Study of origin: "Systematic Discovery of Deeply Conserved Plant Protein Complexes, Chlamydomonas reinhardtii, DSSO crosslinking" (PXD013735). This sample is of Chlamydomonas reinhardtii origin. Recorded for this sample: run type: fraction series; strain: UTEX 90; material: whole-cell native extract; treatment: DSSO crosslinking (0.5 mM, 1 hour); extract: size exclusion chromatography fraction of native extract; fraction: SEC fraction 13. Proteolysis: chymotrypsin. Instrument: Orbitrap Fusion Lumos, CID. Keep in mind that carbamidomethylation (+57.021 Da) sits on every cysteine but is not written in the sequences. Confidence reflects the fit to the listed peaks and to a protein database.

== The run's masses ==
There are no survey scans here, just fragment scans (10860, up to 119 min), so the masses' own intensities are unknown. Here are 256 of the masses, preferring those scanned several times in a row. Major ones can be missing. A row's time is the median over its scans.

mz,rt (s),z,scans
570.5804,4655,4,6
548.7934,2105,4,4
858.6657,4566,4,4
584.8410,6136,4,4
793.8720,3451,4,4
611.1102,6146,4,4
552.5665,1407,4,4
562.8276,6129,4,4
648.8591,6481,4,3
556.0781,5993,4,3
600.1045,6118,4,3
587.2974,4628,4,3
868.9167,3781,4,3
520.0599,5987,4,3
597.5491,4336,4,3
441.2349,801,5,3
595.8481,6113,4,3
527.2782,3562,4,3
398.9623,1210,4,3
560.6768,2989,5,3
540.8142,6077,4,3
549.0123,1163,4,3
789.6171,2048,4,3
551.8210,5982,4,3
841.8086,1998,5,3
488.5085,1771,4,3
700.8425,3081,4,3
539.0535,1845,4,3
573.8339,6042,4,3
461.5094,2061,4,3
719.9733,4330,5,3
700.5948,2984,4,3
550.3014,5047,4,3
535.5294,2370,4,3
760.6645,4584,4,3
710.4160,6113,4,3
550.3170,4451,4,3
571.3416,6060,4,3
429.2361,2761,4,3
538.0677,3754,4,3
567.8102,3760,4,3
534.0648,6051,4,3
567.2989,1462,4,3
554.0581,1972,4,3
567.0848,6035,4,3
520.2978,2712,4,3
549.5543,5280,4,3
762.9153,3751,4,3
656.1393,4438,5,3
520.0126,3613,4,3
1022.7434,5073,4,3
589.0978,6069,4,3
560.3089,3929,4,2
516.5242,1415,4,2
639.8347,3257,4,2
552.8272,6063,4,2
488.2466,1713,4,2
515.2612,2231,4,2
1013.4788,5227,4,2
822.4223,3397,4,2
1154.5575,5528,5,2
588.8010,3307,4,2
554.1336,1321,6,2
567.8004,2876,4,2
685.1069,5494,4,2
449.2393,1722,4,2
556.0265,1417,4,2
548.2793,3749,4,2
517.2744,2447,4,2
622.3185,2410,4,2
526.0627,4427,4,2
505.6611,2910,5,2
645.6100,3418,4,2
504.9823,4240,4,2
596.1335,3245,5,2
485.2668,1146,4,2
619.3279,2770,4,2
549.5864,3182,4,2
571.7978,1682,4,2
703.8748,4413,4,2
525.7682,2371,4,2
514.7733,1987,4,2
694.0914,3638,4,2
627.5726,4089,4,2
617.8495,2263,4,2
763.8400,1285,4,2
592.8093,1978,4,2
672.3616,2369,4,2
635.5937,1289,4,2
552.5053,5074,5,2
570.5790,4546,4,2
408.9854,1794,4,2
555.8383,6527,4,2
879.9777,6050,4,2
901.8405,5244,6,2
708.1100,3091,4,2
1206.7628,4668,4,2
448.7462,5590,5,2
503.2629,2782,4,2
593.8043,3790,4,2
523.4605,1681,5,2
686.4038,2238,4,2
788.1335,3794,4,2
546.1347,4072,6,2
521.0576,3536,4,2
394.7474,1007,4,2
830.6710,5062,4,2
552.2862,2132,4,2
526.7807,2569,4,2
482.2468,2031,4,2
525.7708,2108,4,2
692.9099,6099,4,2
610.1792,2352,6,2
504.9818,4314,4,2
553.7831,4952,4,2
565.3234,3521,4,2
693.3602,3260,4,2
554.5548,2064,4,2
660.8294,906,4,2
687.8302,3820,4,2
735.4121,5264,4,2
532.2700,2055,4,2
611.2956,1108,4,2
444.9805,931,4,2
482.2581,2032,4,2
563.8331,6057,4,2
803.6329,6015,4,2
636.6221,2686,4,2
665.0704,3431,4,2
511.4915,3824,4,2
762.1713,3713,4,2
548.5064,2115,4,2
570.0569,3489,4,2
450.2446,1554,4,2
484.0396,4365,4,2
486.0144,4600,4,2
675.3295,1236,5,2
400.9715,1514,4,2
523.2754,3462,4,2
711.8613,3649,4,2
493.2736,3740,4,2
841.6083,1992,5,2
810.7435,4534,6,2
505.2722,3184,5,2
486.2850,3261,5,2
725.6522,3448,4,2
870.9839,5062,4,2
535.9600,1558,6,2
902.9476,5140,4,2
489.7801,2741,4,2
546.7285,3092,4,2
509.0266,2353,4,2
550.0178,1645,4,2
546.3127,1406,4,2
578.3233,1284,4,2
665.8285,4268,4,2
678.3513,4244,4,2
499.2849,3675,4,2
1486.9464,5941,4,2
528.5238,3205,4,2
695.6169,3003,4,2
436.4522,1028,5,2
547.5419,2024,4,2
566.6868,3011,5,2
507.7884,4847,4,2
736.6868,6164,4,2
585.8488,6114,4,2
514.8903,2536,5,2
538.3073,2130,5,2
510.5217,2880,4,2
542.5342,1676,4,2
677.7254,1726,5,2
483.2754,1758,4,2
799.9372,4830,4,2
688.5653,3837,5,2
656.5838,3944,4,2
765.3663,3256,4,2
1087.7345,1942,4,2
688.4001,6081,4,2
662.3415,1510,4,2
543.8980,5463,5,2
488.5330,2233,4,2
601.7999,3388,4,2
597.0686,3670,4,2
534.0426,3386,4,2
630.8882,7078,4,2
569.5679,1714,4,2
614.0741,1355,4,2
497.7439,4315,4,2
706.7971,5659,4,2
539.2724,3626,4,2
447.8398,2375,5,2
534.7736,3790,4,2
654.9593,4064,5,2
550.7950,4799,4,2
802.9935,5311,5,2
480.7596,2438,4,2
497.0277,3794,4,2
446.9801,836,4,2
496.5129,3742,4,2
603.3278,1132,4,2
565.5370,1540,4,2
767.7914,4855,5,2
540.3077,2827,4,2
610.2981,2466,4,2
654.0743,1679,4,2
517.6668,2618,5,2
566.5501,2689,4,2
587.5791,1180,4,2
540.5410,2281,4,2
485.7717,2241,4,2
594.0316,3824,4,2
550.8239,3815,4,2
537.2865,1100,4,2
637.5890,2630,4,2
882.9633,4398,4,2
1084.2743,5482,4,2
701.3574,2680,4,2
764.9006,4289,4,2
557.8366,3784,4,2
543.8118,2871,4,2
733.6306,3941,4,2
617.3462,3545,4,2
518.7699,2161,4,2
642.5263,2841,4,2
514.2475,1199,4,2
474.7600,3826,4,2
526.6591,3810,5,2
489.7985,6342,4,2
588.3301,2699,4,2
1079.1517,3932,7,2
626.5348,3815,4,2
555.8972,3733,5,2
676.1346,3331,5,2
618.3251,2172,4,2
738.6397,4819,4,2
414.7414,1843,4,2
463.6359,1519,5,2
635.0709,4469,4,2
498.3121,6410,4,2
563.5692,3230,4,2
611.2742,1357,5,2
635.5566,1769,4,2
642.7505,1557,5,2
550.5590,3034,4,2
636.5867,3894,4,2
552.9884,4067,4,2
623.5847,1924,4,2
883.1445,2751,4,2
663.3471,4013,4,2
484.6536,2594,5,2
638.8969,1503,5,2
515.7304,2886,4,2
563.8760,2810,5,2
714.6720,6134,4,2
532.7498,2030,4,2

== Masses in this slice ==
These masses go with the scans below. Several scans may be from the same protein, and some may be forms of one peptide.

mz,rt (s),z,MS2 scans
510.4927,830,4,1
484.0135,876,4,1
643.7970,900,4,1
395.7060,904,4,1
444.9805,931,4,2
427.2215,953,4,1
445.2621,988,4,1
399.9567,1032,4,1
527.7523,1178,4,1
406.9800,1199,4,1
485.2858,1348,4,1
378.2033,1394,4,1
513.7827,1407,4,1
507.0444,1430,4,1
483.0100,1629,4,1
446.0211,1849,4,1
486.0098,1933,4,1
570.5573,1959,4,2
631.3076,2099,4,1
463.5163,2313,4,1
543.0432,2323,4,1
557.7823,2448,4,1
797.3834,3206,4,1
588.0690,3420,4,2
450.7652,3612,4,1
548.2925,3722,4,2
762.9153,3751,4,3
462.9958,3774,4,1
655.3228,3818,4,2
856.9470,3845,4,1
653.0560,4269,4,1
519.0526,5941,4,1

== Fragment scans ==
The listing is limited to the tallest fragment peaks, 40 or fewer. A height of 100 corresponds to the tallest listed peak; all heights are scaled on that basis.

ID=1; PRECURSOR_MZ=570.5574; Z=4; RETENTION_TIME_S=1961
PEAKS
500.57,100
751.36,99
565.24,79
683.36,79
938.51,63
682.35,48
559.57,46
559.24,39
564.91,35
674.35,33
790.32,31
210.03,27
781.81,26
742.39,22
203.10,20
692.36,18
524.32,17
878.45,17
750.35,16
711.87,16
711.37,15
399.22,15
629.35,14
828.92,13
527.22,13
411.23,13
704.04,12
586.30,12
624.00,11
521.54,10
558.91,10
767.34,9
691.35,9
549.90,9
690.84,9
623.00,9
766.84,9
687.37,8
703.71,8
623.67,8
Peptide call: AVQEGNGKTRTQTLDGVIIAAH
Assignment confidence: low, 60%
From: Uncharacterized protein (CHLRE_17g734450v5, A8IW44), if the peptide is right
Annotation: 411.23 -> y4; 524.32 -> y5; 623.67 -> b18(3+); 624.00 -> b18(3+) iso1; 703.71 -> y20(3+); 704.04 -> y20(3+) iso1; 828.92 -> b16(2+); 878.45 -> b17(2+)

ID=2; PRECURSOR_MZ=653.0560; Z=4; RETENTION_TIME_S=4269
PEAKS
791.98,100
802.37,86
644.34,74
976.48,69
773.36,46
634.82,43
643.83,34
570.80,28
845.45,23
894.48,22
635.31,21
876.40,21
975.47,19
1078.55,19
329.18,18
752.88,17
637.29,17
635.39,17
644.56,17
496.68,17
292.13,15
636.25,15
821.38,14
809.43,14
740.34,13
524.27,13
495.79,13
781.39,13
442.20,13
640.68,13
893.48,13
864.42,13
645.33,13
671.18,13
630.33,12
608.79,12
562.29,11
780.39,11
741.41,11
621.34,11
Peptide call: CKDADSGEEIDCLAEKRLQVSW
Assignment confidence: low, 60%
From: Golgi apparatus protein 1 (CHLRE_01g005050v5, A8JFZ2), if the peptide is right
Annotation: 292.13 -> y2; 329.18 -> internal-AEK; 496.68 -> b9(2+); 740.34 -> b19(3+); 752.88 -> y12(2+); 773.36 -> b20(3+); 802.37 -> b21(3+); 809.43 -> y13(2+)

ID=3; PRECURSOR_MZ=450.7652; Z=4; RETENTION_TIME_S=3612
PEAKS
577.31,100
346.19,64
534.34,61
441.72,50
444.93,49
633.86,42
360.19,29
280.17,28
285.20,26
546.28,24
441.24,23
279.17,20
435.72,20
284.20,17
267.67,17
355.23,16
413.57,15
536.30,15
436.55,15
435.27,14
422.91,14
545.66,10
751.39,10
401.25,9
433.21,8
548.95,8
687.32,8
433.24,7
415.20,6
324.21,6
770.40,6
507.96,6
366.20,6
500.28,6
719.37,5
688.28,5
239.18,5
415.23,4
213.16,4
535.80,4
Peptide call: INTAKKDEVPGIVRLF
Assignment confidence: moderate, 80%
Runners-up: AERLLVLEGDGLVRLF - very low, 5%
From: PUM-HD domain-containing protein (CHLRE_12g528950v5, A0A2K3D4N6), if the peptide is right
Annotation for the first candidate: 267.67 -> y4(2+); 279.17 -> y2; 324.21 -> y5(2+); 366.20 -> b10(3+); 401.25 -> y7(2+); 415.23 -> internal-NTAK; 422.91 -> b12(3+); 435.27 -> y3; 500.28 -> b9(2+); 507.96 -> b14(3+); 534.34 -> y4; 545.66 -> b15(3+); 577.31 -> b11(2+); 633.86 -> b12(2+)

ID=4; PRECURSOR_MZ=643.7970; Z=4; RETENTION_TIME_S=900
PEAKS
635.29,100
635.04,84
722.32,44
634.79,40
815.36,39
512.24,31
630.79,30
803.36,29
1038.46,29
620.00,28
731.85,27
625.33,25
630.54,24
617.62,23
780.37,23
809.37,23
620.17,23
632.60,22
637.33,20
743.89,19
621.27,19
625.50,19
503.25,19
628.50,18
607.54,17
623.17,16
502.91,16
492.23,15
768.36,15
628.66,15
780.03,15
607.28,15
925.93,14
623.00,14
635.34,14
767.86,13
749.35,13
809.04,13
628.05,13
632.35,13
Peptide call: KEGSRDSADKDM(ox)VVSTQTEEKSE
Assignment confidence: high, 90%
From: Uncharacterized protein (CHLRE_07g352850v5, A8IUC3)
Annotation: 492.23 -> y4; 512.24 -> b14(3+); 617.62 -> b17(3+); 621.27 -> y5; 722.32 -> y6; 767.86 -> b14(2+); 768.36 -> b14(2+) iso1; 780.03 -> b21(3+); 780.37 -> b21(3+) iso1; 809.04 -> b22(3+); 809.37 -> b22(3+) iso1; 815.36 -> y22(3+); 925.93 -> b17(2+); 1038.46 -> y9

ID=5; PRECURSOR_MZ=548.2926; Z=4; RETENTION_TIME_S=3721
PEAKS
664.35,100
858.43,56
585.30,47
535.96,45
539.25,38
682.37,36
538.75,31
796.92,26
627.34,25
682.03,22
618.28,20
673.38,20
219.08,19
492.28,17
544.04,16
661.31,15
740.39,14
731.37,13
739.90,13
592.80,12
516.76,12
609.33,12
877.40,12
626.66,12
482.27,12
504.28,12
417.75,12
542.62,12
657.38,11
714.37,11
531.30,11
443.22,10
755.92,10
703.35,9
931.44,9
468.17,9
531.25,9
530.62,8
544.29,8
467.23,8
Peptide call: RELADYEKVIKNIERGEQ
Assignment confidence: high, 90%
From: Chromatin-remodelling complex ATPase ISWI2 (CHLRE_12g508150v5, Q4JLR9)
Annotation: 535.96 -> y13(3+); 544.04 -> prec-17(4+); 544.29 -> prec-17(4+) iso1; 585.30 -> b5; 609.33 -> b10(2+); 618.28 -> y5; 657.38 -> y11(2+); 673.38 -> b11(2+); 682.03 -> b17(3+); 682.37 -> b17(3+) iso1; 731.37 -> y6; 877.40 -> b7

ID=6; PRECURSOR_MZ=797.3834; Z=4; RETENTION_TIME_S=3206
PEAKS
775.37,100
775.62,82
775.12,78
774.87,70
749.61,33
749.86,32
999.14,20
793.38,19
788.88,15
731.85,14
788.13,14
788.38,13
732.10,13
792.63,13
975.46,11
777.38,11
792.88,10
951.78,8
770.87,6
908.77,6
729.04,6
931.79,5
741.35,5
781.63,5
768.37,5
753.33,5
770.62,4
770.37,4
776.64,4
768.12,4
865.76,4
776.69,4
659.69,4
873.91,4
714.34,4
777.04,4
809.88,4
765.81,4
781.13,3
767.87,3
Peptide call: none found

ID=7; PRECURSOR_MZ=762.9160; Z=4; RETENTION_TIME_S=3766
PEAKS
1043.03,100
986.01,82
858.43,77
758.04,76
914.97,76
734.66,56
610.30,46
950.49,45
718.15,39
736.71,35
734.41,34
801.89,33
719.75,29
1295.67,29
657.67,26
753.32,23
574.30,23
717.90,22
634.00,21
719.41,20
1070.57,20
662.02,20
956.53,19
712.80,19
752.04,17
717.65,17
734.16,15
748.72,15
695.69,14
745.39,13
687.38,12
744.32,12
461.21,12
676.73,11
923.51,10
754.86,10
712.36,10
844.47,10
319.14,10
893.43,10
Peptide call: DPTGKRGPRTPLPDVVKVLEPKEEEVY
Assignment confidence: low, 60%
From: 40S ribosomal protein S3 (CHLRE_02g102250v5, A0A2K3E2C7), if the peptide is right
Annotation: 687.38 -> b13(2+); 719.41 -> b20(3+); 719.75 -> b20(3+) iso1; 734.16 -> y26(4+); 734.41 -> y26(4+) iso1; 734.66 -> y26(4+) iso2; 893.43 -> y7; 923.51 -> b25(3+); 956.53 -> b26(3+)

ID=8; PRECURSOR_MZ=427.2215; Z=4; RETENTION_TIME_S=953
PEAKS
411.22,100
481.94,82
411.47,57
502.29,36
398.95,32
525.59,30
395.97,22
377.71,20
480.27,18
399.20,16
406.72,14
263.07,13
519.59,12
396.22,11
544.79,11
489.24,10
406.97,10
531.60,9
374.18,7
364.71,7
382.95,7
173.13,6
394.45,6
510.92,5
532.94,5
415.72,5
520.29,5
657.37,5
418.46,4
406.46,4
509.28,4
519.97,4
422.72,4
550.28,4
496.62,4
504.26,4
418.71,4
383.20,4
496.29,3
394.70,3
Peptide call: M(ox)DRAKEERERGVTI
Assignment confidence: high, 85%
From: Elongation factor Tu, chloroplastic (CHLRE_12g498600v5, A0A2K3D3E1)
Annotation: 263.07 -> b2; 374.18 -> b6(2+); 411.22 -> prec-64(4+); 411.47 -> prec-64(4+) iso1; 422.72 -> prec-18(4+); 480.27 -> y8(2+); 481.94 -> y12(3+); 520.29 -> y13(3+); 525.59 -> b13(3+); 544.79 -> y9(2+)

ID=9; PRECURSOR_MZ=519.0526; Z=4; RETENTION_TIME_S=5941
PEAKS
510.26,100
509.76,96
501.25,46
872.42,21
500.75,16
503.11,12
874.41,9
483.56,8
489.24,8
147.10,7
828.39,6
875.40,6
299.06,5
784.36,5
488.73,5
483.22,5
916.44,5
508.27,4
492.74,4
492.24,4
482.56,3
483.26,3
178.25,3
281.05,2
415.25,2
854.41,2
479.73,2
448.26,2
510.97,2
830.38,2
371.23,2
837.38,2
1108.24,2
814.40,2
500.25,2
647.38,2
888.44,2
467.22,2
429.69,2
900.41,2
Peptide call: unknown

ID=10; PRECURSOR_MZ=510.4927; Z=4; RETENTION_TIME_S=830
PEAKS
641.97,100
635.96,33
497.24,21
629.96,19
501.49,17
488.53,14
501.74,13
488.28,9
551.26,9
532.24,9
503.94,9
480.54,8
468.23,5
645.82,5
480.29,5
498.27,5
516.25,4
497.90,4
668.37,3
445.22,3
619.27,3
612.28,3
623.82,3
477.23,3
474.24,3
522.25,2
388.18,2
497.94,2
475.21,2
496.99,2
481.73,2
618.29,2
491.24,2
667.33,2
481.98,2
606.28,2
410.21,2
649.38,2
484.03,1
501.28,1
Peptide call: RHKPGQDPTASASSSGSGSGAP
Assignment confidence: high, 90%
From: Translation initiation factor IF-1, chloroplastic (CHLRE_04g218700v5, A0A2K3DU31)
Annotation: 388.18 -> y5; 410.21 -> b7(2+); 445.22 -> b13(3+); 474.24 -> b14(3+); 475.21 -> y6; 522.25 -> b16(3+); 532.24 -> y7; 551.26 -> b17(3+); 618.29 -> b20(3+); 619.27 -> y8; 623.82 -> b12(2+); 641.97 -> b21(3+); 667.33 -> b13(2+)

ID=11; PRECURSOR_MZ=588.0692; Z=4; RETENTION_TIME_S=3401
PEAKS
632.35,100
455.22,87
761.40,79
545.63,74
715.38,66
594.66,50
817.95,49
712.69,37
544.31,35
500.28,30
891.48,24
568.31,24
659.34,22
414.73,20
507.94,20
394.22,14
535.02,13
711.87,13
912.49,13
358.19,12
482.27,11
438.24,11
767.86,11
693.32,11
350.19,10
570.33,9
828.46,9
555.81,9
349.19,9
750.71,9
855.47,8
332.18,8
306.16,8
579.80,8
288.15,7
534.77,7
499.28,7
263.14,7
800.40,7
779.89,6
Peptide call: AGRVEQGVVKPGDEVIFLPTHT
Assignment confidence: low, 60%
From: Elongation factor Tu, chloroplastic (CHLRE_12g498600v5, A0A2K3D3E1), if the peptide is right
Annotation: 349.19 -> y6-18(2+); 358.19 -> y6(2+); 414.73 -> y7(2+); 455.22 -> y4; 507.94 -> b15(3+); 545.63 -> b16(3+); 568.31 -> y5; 594.66 -> b17(3+); 632.35 -> b18(3+); 711.87 -> b14(2+); 715.38 -> y6; 761.40 -> b15(2+); 817.95 -> b16(2+); 828.46 -> y7; 891.48 -> b17(2+)

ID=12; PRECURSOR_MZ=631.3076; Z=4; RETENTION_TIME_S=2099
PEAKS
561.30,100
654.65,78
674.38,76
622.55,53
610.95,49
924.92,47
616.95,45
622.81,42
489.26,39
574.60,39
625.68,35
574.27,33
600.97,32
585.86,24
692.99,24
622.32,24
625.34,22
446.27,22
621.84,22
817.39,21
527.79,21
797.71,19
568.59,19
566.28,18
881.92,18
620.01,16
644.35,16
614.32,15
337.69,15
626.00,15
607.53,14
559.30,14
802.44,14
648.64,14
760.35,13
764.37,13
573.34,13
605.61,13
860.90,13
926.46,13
Peptide call: TTKEDAATACDKLNNSQIDGRTI
Assignment confidence: high, 90%
From: Putative nucleic acid binding protein (Nab1, Q8GV23)
Annotation: 337.69 -> y6(2+); 446.27 -> y4; 561.30 -> y5; 574.27 -> b16(3+); 574.60 -> b16(3+) iso1; 616.95 -> b17(3+); 654.65 -> b18(3+); 674.38 -> y6; 692.99 -> b19(3+); 760.35 -> b14(2+); 797.71 -> b22(3+); 802.44 -> y7; 860.90 -> b16(2+); 924.92 -> b17(2+)

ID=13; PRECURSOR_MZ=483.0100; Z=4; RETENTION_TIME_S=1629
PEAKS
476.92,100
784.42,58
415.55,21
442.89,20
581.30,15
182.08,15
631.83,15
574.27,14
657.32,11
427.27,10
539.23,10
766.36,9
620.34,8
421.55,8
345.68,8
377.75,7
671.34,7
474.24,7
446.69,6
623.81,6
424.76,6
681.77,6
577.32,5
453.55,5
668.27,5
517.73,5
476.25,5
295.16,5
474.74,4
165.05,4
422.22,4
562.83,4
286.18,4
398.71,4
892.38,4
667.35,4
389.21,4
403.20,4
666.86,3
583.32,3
Peptide call: ARVKDIVLNDDGSVKHY
Assignment confidence: high, 90%
From: Phytoene dehydrogenase (PDS, Q6J213)
Annotation: 182.08 -> y1; 345.68 -> y6(2+); 403.20 -> y7(2+); 517.73 -> y9(2+); 562.83 -> b10(2+); 574.27 -> y10(2+); 583.32 -> b16(3+); 620.34 -> b11(2+); 623.81 -> y11(2+)

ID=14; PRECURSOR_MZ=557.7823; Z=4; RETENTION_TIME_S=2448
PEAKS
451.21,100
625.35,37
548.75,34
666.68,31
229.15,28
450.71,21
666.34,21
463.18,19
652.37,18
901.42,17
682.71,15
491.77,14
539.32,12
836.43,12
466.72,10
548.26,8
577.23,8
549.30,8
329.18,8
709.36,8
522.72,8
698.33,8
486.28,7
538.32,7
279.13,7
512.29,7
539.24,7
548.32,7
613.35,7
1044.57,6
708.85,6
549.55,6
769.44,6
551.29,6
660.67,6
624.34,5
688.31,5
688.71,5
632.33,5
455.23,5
Peptide call: TENSATKVNKDDLINM(ox)VRY selected as M+1
Assignment confidence: low, 60%
From: Chromatin-remodelling complex ATPase ISWI2 (CHLRE_12g508150v5, Q4JLR9), if the peptide is right
Annotation: 666.34 -> y17(3+); 666.68 -> y17(3+) iso1; 698.33 -> y5; 708.85 -> b13(2+); 709.36 -> y18(3+)

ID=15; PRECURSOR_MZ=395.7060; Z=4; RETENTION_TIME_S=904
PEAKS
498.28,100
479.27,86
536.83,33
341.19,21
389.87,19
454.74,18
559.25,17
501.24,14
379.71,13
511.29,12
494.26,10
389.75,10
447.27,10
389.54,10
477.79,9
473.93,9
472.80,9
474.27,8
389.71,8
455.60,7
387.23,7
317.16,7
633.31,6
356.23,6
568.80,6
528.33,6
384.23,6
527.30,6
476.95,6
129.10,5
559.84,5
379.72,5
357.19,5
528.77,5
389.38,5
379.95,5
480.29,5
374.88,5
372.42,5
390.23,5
Peptide call: REASDIIKKGRM(ox)C
Assignment confidence: moderate, 80%
From: Ribulose bisphosphate carboxylase/oxygenase activase, chloroplastic (P23489), if the peptide is right
Annotation: 341.19 -> y8(3+); 357.19 -> b3; 379.71 -> prec-64(4+); 379.95 -> prec-64(4+) iso1; 454.74 -> y7(2+); 511.29 -> y8(2+); 559.25 -> b5; 568.80 -> y9(2+)

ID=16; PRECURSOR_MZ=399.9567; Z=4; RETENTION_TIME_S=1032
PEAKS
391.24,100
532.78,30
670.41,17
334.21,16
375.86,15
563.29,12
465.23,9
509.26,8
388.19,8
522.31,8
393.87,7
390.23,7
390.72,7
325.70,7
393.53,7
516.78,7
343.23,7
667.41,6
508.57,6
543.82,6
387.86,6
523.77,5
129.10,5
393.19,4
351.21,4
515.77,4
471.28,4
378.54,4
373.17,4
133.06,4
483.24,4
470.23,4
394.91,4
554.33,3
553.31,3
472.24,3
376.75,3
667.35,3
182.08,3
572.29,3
Peptide call: SGDIVPVTGESRRSH
Assignment confidence: low, 60%
From: ABC transporter domain-containing protein (CHLRE_01g034950v5, A0A2K3E754), if the peptide is right
Annotation: 373.17 -> b4; 375.86 -> y10(3+); 465.23 -> y8(2+); 472.24 -> b5; 563.29 -> y10(2+)

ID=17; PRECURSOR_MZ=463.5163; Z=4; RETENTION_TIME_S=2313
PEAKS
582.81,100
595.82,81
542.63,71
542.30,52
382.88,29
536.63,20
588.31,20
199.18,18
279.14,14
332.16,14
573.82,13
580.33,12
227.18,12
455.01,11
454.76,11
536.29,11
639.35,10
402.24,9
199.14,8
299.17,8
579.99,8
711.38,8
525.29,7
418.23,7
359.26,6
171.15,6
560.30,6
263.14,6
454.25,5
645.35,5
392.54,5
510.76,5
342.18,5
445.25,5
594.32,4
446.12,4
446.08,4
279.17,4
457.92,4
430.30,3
Peptide call: LITNVRIHDTGSNAVKL
Assignment confidence: high, 90%
From: Right handed beta helix domain-containing protein (CHLRE_09g401050v5, A0A2K3DCU8)
Annotation: 199.18 -> a2; 227.18 -> b2; 359.26 -> y3; 430.30 -> y4; 542.30 -> y15(3+); 542.63 -> y15(3+) iso1; 573.82 -> b10-17(2+); 579.99 -> y16(3+); 580.33 -> y16(3+) iso1; 645.35 -> b12-18(2+); 711.38 -> b13(2+)

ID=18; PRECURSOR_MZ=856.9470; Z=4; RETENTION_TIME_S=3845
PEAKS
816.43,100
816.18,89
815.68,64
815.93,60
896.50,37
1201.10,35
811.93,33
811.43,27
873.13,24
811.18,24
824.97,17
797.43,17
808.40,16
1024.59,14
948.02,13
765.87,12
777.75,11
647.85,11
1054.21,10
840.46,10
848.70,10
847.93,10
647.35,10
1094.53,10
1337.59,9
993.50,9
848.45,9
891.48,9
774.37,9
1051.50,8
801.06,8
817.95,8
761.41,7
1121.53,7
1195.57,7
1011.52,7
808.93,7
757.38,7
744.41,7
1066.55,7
Peptide call: AGRVEQGVVKPGDEVIFLPTHTTANPCTGKVF
Assignment confidence: high, 90%
From: Elongation factor Tu, chloroplastic (CHLRE_12g498600v5, A0A2K3D3E1)
Annotation: 647.35 -> b13(2+); 647.85 -> b13(2+) iso1; 761.41 -> b15(2+); 765.87 -> y14(2+); 777.75 -> b22(3+); 797.43 -> b8; 801.06 -> y22(3+); 808.40 -> y7; 817.95 -> b16(2+); 873.13 -> b25(3+); 891.48 -> b17(2+); 896.50 -> b9; 948.02 -> b18(2+); 1011.52 -> b29(3+); 1024.59 -> b10; 1054.21 -> b30(3+); 1066.55 -> y19(2+); 1094.53 -> y10; 1201.10 -> y22(2+)

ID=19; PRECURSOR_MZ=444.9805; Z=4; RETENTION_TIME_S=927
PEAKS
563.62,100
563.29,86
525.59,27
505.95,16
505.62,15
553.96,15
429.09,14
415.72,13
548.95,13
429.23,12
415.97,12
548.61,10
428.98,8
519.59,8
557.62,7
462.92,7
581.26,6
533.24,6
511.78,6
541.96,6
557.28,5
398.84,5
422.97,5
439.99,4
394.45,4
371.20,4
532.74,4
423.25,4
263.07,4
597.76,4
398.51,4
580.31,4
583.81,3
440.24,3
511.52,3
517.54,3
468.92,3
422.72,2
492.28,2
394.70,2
Against scan 8, this peptide measures about 71.04 Da heavier. Shared peaks include scan 8's b2 and b13(3+). Moved by the same mass, divided by the ion's charge: scan 8's y9(2+) to 580.31 (y10(2+) here), y12(3+) to 505.62 (y13(3+) here).
Peptide call: M(ox)DRAKEERERGVTIA
Assignment confidence: moderate, 65%
From: Elongation factor Tu, chloroplastic (CHLRE_12g498600v5, A0A2K3D3E1), if the peptide is right
Annotation: 263.07 -> b2; 428.98 -> prec-64(4+); 429.23 -> prec-64(4+) iso1; 505.62 -> y13(3+); 505.95 -> y13(3+) iso1; 525.59 -> b13(3+); 563.29 -> b14(3+); 563.62 -> b14(3+) iso1; 580.31 -> y10(2+)

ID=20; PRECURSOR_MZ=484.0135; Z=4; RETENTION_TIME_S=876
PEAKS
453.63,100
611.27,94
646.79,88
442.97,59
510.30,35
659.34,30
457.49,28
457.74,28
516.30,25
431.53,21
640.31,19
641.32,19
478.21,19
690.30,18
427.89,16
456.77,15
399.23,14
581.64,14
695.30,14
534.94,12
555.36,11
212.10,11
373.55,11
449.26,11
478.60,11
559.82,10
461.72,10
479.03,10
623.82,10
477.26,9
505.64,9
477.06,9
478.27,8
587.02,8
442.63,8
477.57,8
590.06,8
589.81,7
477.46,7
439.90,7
Peptide call: unassigned

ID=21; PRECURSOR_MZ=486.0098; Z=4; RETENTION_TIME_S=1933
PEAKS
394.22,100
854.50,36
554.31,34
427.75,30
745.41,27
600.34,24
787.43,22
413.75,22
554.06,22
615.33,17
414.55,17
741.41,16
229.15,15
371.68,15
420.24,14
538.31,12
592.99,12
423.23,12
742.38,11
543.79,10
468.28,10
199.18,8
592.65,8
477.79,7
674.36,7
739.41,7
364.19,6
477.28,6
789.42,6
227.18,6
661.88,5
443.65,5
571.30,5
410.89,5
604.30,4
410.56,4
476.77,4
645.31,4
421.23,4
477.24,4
Peptide call: RQFLEARGGALPADRHF
Assignment confidence: high, 90%
From: Uncharacterized protein (CHLRE_10g452450v5, A0A2K3DB95)
Annotation: 371.68 -> y6(2+); 423.23 -> y12(3+); 543.79 -> b10(2+); 592.65 -> b16(3+); 592.99 -> b16(3+) iso1; 600.34 -> b11(2+); 645.31 -> y5; 674.36 -> b5

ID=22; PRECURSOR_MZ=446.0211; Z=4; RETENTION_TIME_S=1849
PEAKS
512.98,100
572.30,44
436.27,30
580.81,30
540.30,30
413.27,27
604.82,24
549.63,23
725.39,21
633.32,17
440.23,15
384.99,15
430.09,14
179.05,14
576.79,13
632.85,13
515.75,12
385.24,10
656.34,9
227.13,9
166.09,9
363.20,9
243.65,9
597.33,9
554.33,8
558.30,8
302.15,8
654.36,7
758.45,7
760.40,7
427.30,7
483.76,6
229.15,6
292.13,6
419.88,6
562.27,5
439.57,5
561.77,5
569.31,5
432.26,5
Peptide call: unknown

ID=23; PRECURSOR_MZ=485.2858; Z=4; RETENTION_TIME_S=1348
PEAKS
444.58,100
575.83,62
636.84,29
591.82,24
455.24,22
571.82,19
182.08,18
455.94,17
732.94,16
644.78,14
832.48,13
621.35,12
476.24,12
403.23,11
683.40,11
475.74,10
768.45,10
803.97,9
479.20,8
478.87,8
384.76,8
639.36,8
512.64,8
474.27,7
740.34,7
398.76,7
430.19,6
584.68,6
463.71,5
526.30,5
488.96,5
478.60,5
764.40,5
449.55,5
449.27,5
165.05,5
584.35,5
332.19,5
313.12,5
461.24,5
Peptide call: ARLKEVVGVRAADVAAGKQ
Assignment confidence: high, 90%
From: Uncharacterized protein (CHLRE_17g734450v5, A8IW44)
Annotation: 332.19 -> y3; 398.76 -> b7(2+); 403.23 -> y4; 455.94 -> b13(3+); 474.27 -> y5; 488.96 -> b14(3+); 512.64 -> b15(3+); 571.82 -> y12(2+); 621.35 -> y13(2+); 683.40 -> b13(2+); 732.94 -> b14(2+); 768.45 -> b15(2+); 803.97 -> b16(2+); 832.48 -> b17(2+)

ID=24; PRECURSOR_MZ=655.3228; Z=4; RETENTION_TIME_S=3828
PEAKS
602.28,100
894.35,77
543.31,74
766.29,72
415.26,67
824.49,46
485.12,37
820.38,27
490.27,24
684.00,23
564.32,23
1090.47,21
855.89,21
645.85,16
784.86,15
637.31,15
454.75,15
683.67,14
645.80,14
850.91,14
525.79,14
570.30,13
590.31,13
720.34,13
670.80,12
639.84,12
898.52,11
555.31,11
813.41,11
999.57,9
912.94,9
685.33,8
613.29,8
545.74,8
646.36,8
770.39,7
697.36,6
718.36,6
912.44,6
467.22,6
Peptide call: GRENIPQIAAEVDGKTEDEVREY
Assignment confidence: high, 90%
From: Chromatin-remodelling complex ATPase ISWI2 (CHLRE_12g508150v5, Q4JLR9)
Annotation: 454.75 -> b8(2+); 467.22 -> y3; 490.27 -> b9(2+); 525.79 -> b10(2+); 570.30 -> b5; 590.31 -> b11(2+); 613.29 -> y10(2+); 639.84 -> b12(2+); 670.80 -> y11(2+); 683.67 -> y18(3+); 684.00 -> y18(3+) iso1; 697.36 -> b13(2+); 720.34 -> y12(2+); 784.86 -> y13(2+); 820.38 -> y14(2+); 855.89 -> y15(2+); 912.44 -> y16(2+); 912.94 -> y16(2+) iso1

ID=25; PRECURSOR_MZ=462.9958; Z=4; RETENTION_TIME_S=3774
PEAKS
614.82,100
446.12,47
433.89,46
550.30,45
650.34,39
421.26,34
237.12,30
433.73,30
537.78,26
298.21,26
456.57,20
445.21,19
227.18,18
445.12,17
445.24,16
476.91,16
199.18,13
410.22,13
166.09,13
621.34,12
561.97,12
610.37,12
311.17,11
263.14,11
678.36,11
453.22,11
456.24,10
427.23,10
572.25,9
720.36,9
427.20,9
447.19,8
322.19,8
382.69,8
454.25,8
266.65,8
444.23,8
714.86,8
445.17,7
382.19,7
Peptide call: GREDIVKEFPGAEVRF
Assignment confidence: high, 90%
From: Divinyl chlorophyllide a 8-vinyl-reductase, chloroplastic (CHLRE_01g042800v5, A8HMQ3)
Annotation: 166.09 -> y1; 266.65 -> y4-18(2+); 311.17 -> y5(2+); 322.19 -> y2; 410.22 -> b11(3+); 421.26 -> y3; 433.89 -> b12(3+); 453.22 -> y8-17(2+); 476.91 -> b13(3+); 537.78 -> b9(2+); 550.30 -> y4; 561.97 -> b15(3+); 614.82 -> b11(2+); 650.34 -> b12(2+); 678.36 -> y6; 714.86 -> b13(2+)

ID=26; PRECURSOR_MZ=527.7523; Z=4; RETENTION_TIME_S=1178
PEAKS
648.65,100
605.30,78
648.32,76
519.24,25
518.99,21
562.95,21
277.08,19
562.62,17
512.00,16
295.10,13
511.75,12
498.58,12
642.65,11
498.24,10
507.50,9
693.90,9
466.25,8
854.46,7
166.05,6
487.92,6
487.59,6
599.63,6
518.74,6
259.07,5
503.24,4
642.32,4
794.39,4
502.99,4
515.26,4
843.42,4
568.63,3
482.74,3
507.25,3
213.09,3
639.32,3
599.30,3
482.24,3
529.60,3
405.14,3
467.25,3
Peptide call: KRSPPSWCKTTGAEVQEM(ox)
Assignment confidence: low, 60%
From: Small ribosomal subunit protein uS15 N-terminal domain-containing protein (CHLRE_07g331900v5, A8IGY1), if the peptide is right
Annotation: 166.05 -> y1; 277.08 -> y2-18; 295.10 -> y2; 405.14 -> y3-18; 511.75 -> prec-64(4+); 512.00 -> prec-64(4+) iso1; 529.60 -> b14(3+); 562.62 -> b15(3+); 562.95 -> b15(3+) iso1; 605.30 -> b16(3+); 648.32 -> b17(3+); 648.65 -> b17(3+) iso1; 843.42 -> b15(2+)

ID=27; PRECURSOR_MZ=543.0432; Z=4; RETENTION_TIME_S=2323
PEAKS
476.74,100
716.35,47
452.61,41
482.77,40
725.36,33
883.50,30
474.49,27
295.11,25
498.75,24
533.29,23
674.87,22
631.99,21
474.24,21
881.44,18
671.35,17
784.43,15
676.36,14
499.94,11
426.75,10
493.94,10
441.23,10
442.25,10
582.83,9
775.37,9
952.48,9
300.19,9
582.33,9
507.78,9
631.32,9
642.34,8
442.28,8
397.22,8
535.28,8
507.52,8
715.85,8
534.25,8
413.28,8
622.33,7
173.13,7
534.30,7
Peptide call: unknown

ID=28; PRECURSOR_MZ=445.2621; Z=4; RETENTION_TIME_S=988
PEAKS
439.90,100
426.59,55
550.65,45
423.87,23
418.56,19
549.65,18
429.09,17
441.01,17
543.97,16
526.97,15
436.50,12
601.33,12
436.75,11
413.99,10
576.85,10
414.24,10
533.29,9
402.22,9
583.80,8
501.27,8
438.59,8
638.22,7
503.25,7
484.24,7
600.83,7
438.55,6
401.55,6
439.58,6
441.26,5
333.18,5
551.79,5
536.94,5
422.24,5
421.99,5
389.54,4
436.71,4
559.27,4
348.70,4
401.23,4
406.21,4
Peptide call: KATAEKRVTKPELGHL
Assignment confidence: very low, 35%
From: Large ribosomal subunit protein uL3c (CHLRE_48g761197v5, A8JE35), if the peptide is right
Annotation: 333.18 -> y6(2+); 414.24 -> internal-EKR; 426.59 -> y11(3+); 441.01 -> prec-17(4+); 441.26 -> prec-17(4+) iso1; 484.24 -> b5-17; 501.27 -> b5; 526.97 -> y14(3+); 549.65 -> b15(3+); 550.65 -> y15(3+)

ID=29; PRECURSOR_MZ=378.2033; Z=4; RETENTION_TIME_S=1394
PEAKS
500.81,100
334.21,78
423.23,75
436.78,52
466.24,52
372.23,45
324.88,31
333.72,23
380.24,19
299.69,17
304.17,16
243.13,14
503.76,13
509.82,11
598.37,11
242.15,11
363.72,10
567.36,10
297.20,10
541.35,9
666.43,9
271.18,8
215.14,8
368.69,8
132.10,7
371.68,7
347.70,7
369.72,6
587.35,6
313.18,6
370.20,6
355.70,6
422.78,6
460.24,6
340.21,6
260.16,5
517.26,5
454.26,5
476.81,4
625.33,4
Compared with scan 21, this peptide measures about 431.23 Da lighter. The peaks in common include scan 21's y6(2+) and y12(3+). Moved by the same mass: scan 21's b5 to 243.13 (b2 here).
Peptide call: LEARGGALPADRHF
Assignment confidence: low, 60%
From: Uncharacterized protein (CHLRE_10g452450v5, A0A2K3DB95), if the peptide is right
Annotation: 215.14 -> a2; 242.15 -> internal-GAL; 243.13 -> b2; 371.68 -> y6(2+); 423.23 -> y12(3+); 466.24 -> y13(3+); 625.33 -> y12-18(2+)

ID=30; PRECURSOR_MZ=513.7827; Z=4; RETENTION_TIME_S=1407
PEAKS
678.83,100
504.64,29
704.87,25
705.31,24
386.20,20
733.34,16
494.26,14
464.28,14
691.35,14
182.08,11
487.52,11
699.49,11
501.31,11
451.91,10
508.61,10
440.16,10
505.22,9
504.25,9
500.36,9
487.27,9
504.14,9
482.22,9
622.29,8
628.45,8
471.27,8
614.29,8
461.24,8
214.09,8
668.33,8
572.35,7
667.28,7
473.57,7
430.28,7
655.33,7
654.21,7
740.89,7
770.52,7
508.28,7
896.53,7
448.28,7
Peptide call: KRM(ox)PEGVRADPQVAAAARL
Assignment confidence: high, 90%
From: CSN8/PSMD8/EIF3K domain-containing protein (CHLRE_14g608850v5, A0A2K3CX68)
Annotation: 386.20 -> b10(3+); 430.28 -> y4; 461.24 -> b12(3+); 494.26 -> b13(3+); 501.31 -> y5; 508.61 -> y15(3+); 572.35 -> y6; 691.35 -> b12(2+); 740.89 -> b13(2+); 896.53 -> y9

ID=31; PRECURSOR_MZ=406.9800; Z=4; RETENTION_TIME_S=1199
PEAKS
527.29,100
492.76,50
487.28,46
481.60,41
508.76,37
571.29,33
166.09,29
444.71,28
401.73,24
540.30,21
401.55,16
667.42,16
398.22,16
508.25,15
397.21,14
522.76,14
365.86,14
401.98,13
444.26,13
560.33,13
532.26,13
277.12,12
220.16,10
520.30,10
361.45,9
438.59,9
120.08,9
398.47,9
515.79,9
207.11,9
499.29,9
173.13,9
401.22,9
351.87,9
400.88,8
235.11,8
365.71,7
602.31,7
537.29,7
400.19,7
Peptide call: KKAGVPPM(ox)RHLVEF
Assignment confidence: high, 90%
From: Large ribosomal subunit protein uL3c (CHLRE_48g761197v5, A8JE35)
Annotation: 120.08 -> imm F; 166.09 -> y1; 277.12 -> y2-18; 444.26 -> b12(3+); 487.28 -> b13(3+); 571.29 -> y9(2+)

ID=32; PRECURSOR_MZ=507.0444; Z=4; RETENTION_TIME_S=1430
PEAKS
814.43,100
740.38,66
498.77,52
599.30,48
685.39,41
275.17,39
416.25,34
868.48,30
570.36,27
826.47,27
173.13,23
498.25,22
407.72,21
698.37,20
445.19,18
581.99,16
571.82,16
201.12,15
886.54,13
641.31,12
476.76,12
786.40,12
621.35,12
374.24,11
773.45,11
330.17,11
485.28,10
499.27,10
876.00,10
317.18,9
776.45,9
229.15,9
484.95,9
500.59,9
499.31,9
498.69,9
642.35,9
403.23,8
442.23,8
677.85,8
Against scan 23, the neutral mass is about 87.03 Da heavier. Recurring here: scan 23's y4, y12(2+) and y13(2+). Moved by the same mass, divided by the ion's charge: that scan's b13(3+) to 484.95 (b14(3+) here), b14(2+) to 776.45 (b15(2+) here), b17(2+) to 876.00 (b18(2+) here).
Peptide call: SARLKEVVGVRAADVAAGKQ
Assignment confidence: high, 90%
From: Uncharacterized protein (CHLRE_17g734450v5, A8IW44)
Annotation: 275.17 -> y2; 403.23 -> y4; 484.95 -> b14(3+); 485.28 -> b14(3+) iso1; 571.82 -> y12(2+); 621.35 -> y13(2+); 776.45 -> b15(2+); 876.00 -> b18(2+)

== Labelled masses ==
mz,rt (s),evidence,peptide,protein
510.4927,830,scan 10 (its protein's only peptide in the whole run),RHKPGQDPTASASSSGSGSGAP,"Translation initiation factor IF-1, chloroplastic (A0A2K3DU31) (rests on one peptide)"
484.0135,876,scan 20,unknown,-
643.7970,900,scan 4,KEGSRDSADKDM(ox)VVSTQTEEKSE,Uncharacterized protein (A8IUC3)
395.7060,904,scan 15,REASDIIKKGRM(ox)C (uncertain),"Ribulose bisphosphate carboxylase/oxygenase activase, chloroplastic (P23489), if the peptide is right"
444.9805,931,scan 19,M(ox)DRAKEERERGVTIA (uncertain),"Elongation factor Tu, chloroplastic (A0A2K3D3E1), if the peptide is right"
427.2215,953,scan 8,M(ox)DRAKEERERGVTI,"Elongation factor Tu, chloroplastic (A0A2K3D3E1)"
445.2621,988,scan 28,KATAEKRVTKPELGHL (only a guess),"Large ribosomal subunit protein uL3c (A8JE35), if the peptide is right"
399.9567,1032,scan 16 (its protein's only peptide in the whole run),SGDIVPVTGESRRSH (uncertain),"ABC transporter domain-containing protein (A0A2K3E754), if the peptide is right (rests on one peptide)"
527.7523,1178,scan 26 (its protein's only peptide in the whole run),KRSPPSWCKTTGAEVQEM(ox) (uncertain),"Small ribosomal subunit protein uS15 N-terminal domain-containing protein (A8IGY1), if the peptide is right (rests on one peptide)"
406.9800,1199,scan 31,KKAGVPPM(ox)RHLVEF,Large ribosomal subunit protein uL3c (A8JE35)
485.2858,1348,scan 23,ARLKEVVGVRAADVAAGKQ,Uncharacterized protein (A8IW44)
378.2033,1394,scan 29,LEARGGALPADRHF (uncertain),"Uncharacterized protein (A0A2K3DB95), if the peptide is right"
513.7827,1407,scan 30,KRM(ox)PEGVRADPQVAAAARL,CSN8/PSMD8/EIF3K domain-containing protein (A0A2K3CX68)
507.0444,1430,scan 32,SARLKEVVGVRAADVAAGKQ,Uncharacterized protein (A8IW44)
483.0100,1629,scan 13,ARVKDIVLNDDGSVKHY,PDS
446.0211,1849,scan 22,unknown,-
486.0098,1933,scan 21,RQFLEARGGALPADRHF,Uncharacterized protein (A0A2K3DB95)
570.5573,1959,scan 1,AVQEGNGKTRTQTLDGVIIAAH (uncertain),"Uncharacterized protein (A8IW44), if the peptide is right"
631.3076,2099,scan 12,TTKEDAATACDKLNNSQIDGRTI,Nab1
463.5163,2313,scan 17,LITNVRIHDTGSNAVKL,Right handed beta helix domain-containing protein (A0A2K3DCU8)
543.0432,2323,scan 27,unknown,-
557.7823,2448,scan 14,TENSATKVNKDDLINM(ox)VRY selected as M+1 (uncertain),"Chromatin-remodelling complex ATPase ISWI2 (Q4JLR9), if the peptide is right"
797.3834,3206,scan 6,unknown,-
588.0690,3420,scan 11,AGRVEQGVVKPGDEVIFLPTHT (uncertain),"Elongation factor Tu, chloroplastic (A0A2K3D3E1), if the peptide is right"
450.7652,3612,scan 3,INTAKKDEVPGIVRLF (uncertain),"PUM-HD domain-containing protein (A0A2K3D4N6), if the peptide is right"
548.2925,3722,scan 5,RELADYEKVIKNIERGEQ,Chromatin-remodelling complex ATPase ISWI2 (Q4JLR9)
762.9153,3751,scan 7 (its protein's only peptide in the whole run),DPTGKRGPRTPLPDVVKVLEPKEEEVY (uncertain),"40S ribosomal protein S3 (A0A2K3E2C7), if the peptide is right (rests on one peptide)"
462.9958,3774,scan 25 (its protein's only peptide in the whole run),GREDIVKEFPGAEVRF,"Divinyl chlorophyllide a 8-vinyl-reductase, chloroplastic (A8HMQ3) (rests on one peptide)"
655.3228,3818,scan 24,GRENIPQIAAEVDGKTEDEVREY,Chromatin-remodelling complex ATPase ISWI2 (Q4JLR9)
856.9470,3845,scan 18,AGRVEQGVVKPGDEVIFLPTHTTANPCTGKVF,"Elongation factor Tu, chloroplastic (A0A2K3D3E1)"
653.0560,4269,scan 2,CKDADSGEEIDCLAEKRLQVSW (uncertain),"Golgi apparatus protein 1 (A8JFZ2), if the peptide is right"
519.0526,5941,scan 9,unknown,-

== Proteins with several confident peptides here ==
- Scans 5 and 24: 2 peptides of Chromatin-remodelling complex ATPase ISWI2 (CHLRE_12g508150v5, Q4JLR9). These scans cover residues 865-887 and 896-913 of its 1086 residues. Scan 14 may belong here too.
- Scans 8 and 18: 2 peptides of Elongation factor Tu, chloroplastic (CHLRE_12g498600v5, A0A2K3D3E1). These scans cover residues 99-112 and 316-347 of its 502 residues. Scans 11 and 19 may belong here too.
- Scans 23 and 32: 2 peptides of Uncharacterized protein (CHLRE_17g734450v5, A8IW44). These scans cover residues 134-153 of its 153 residues. Scan 1 may belong here too.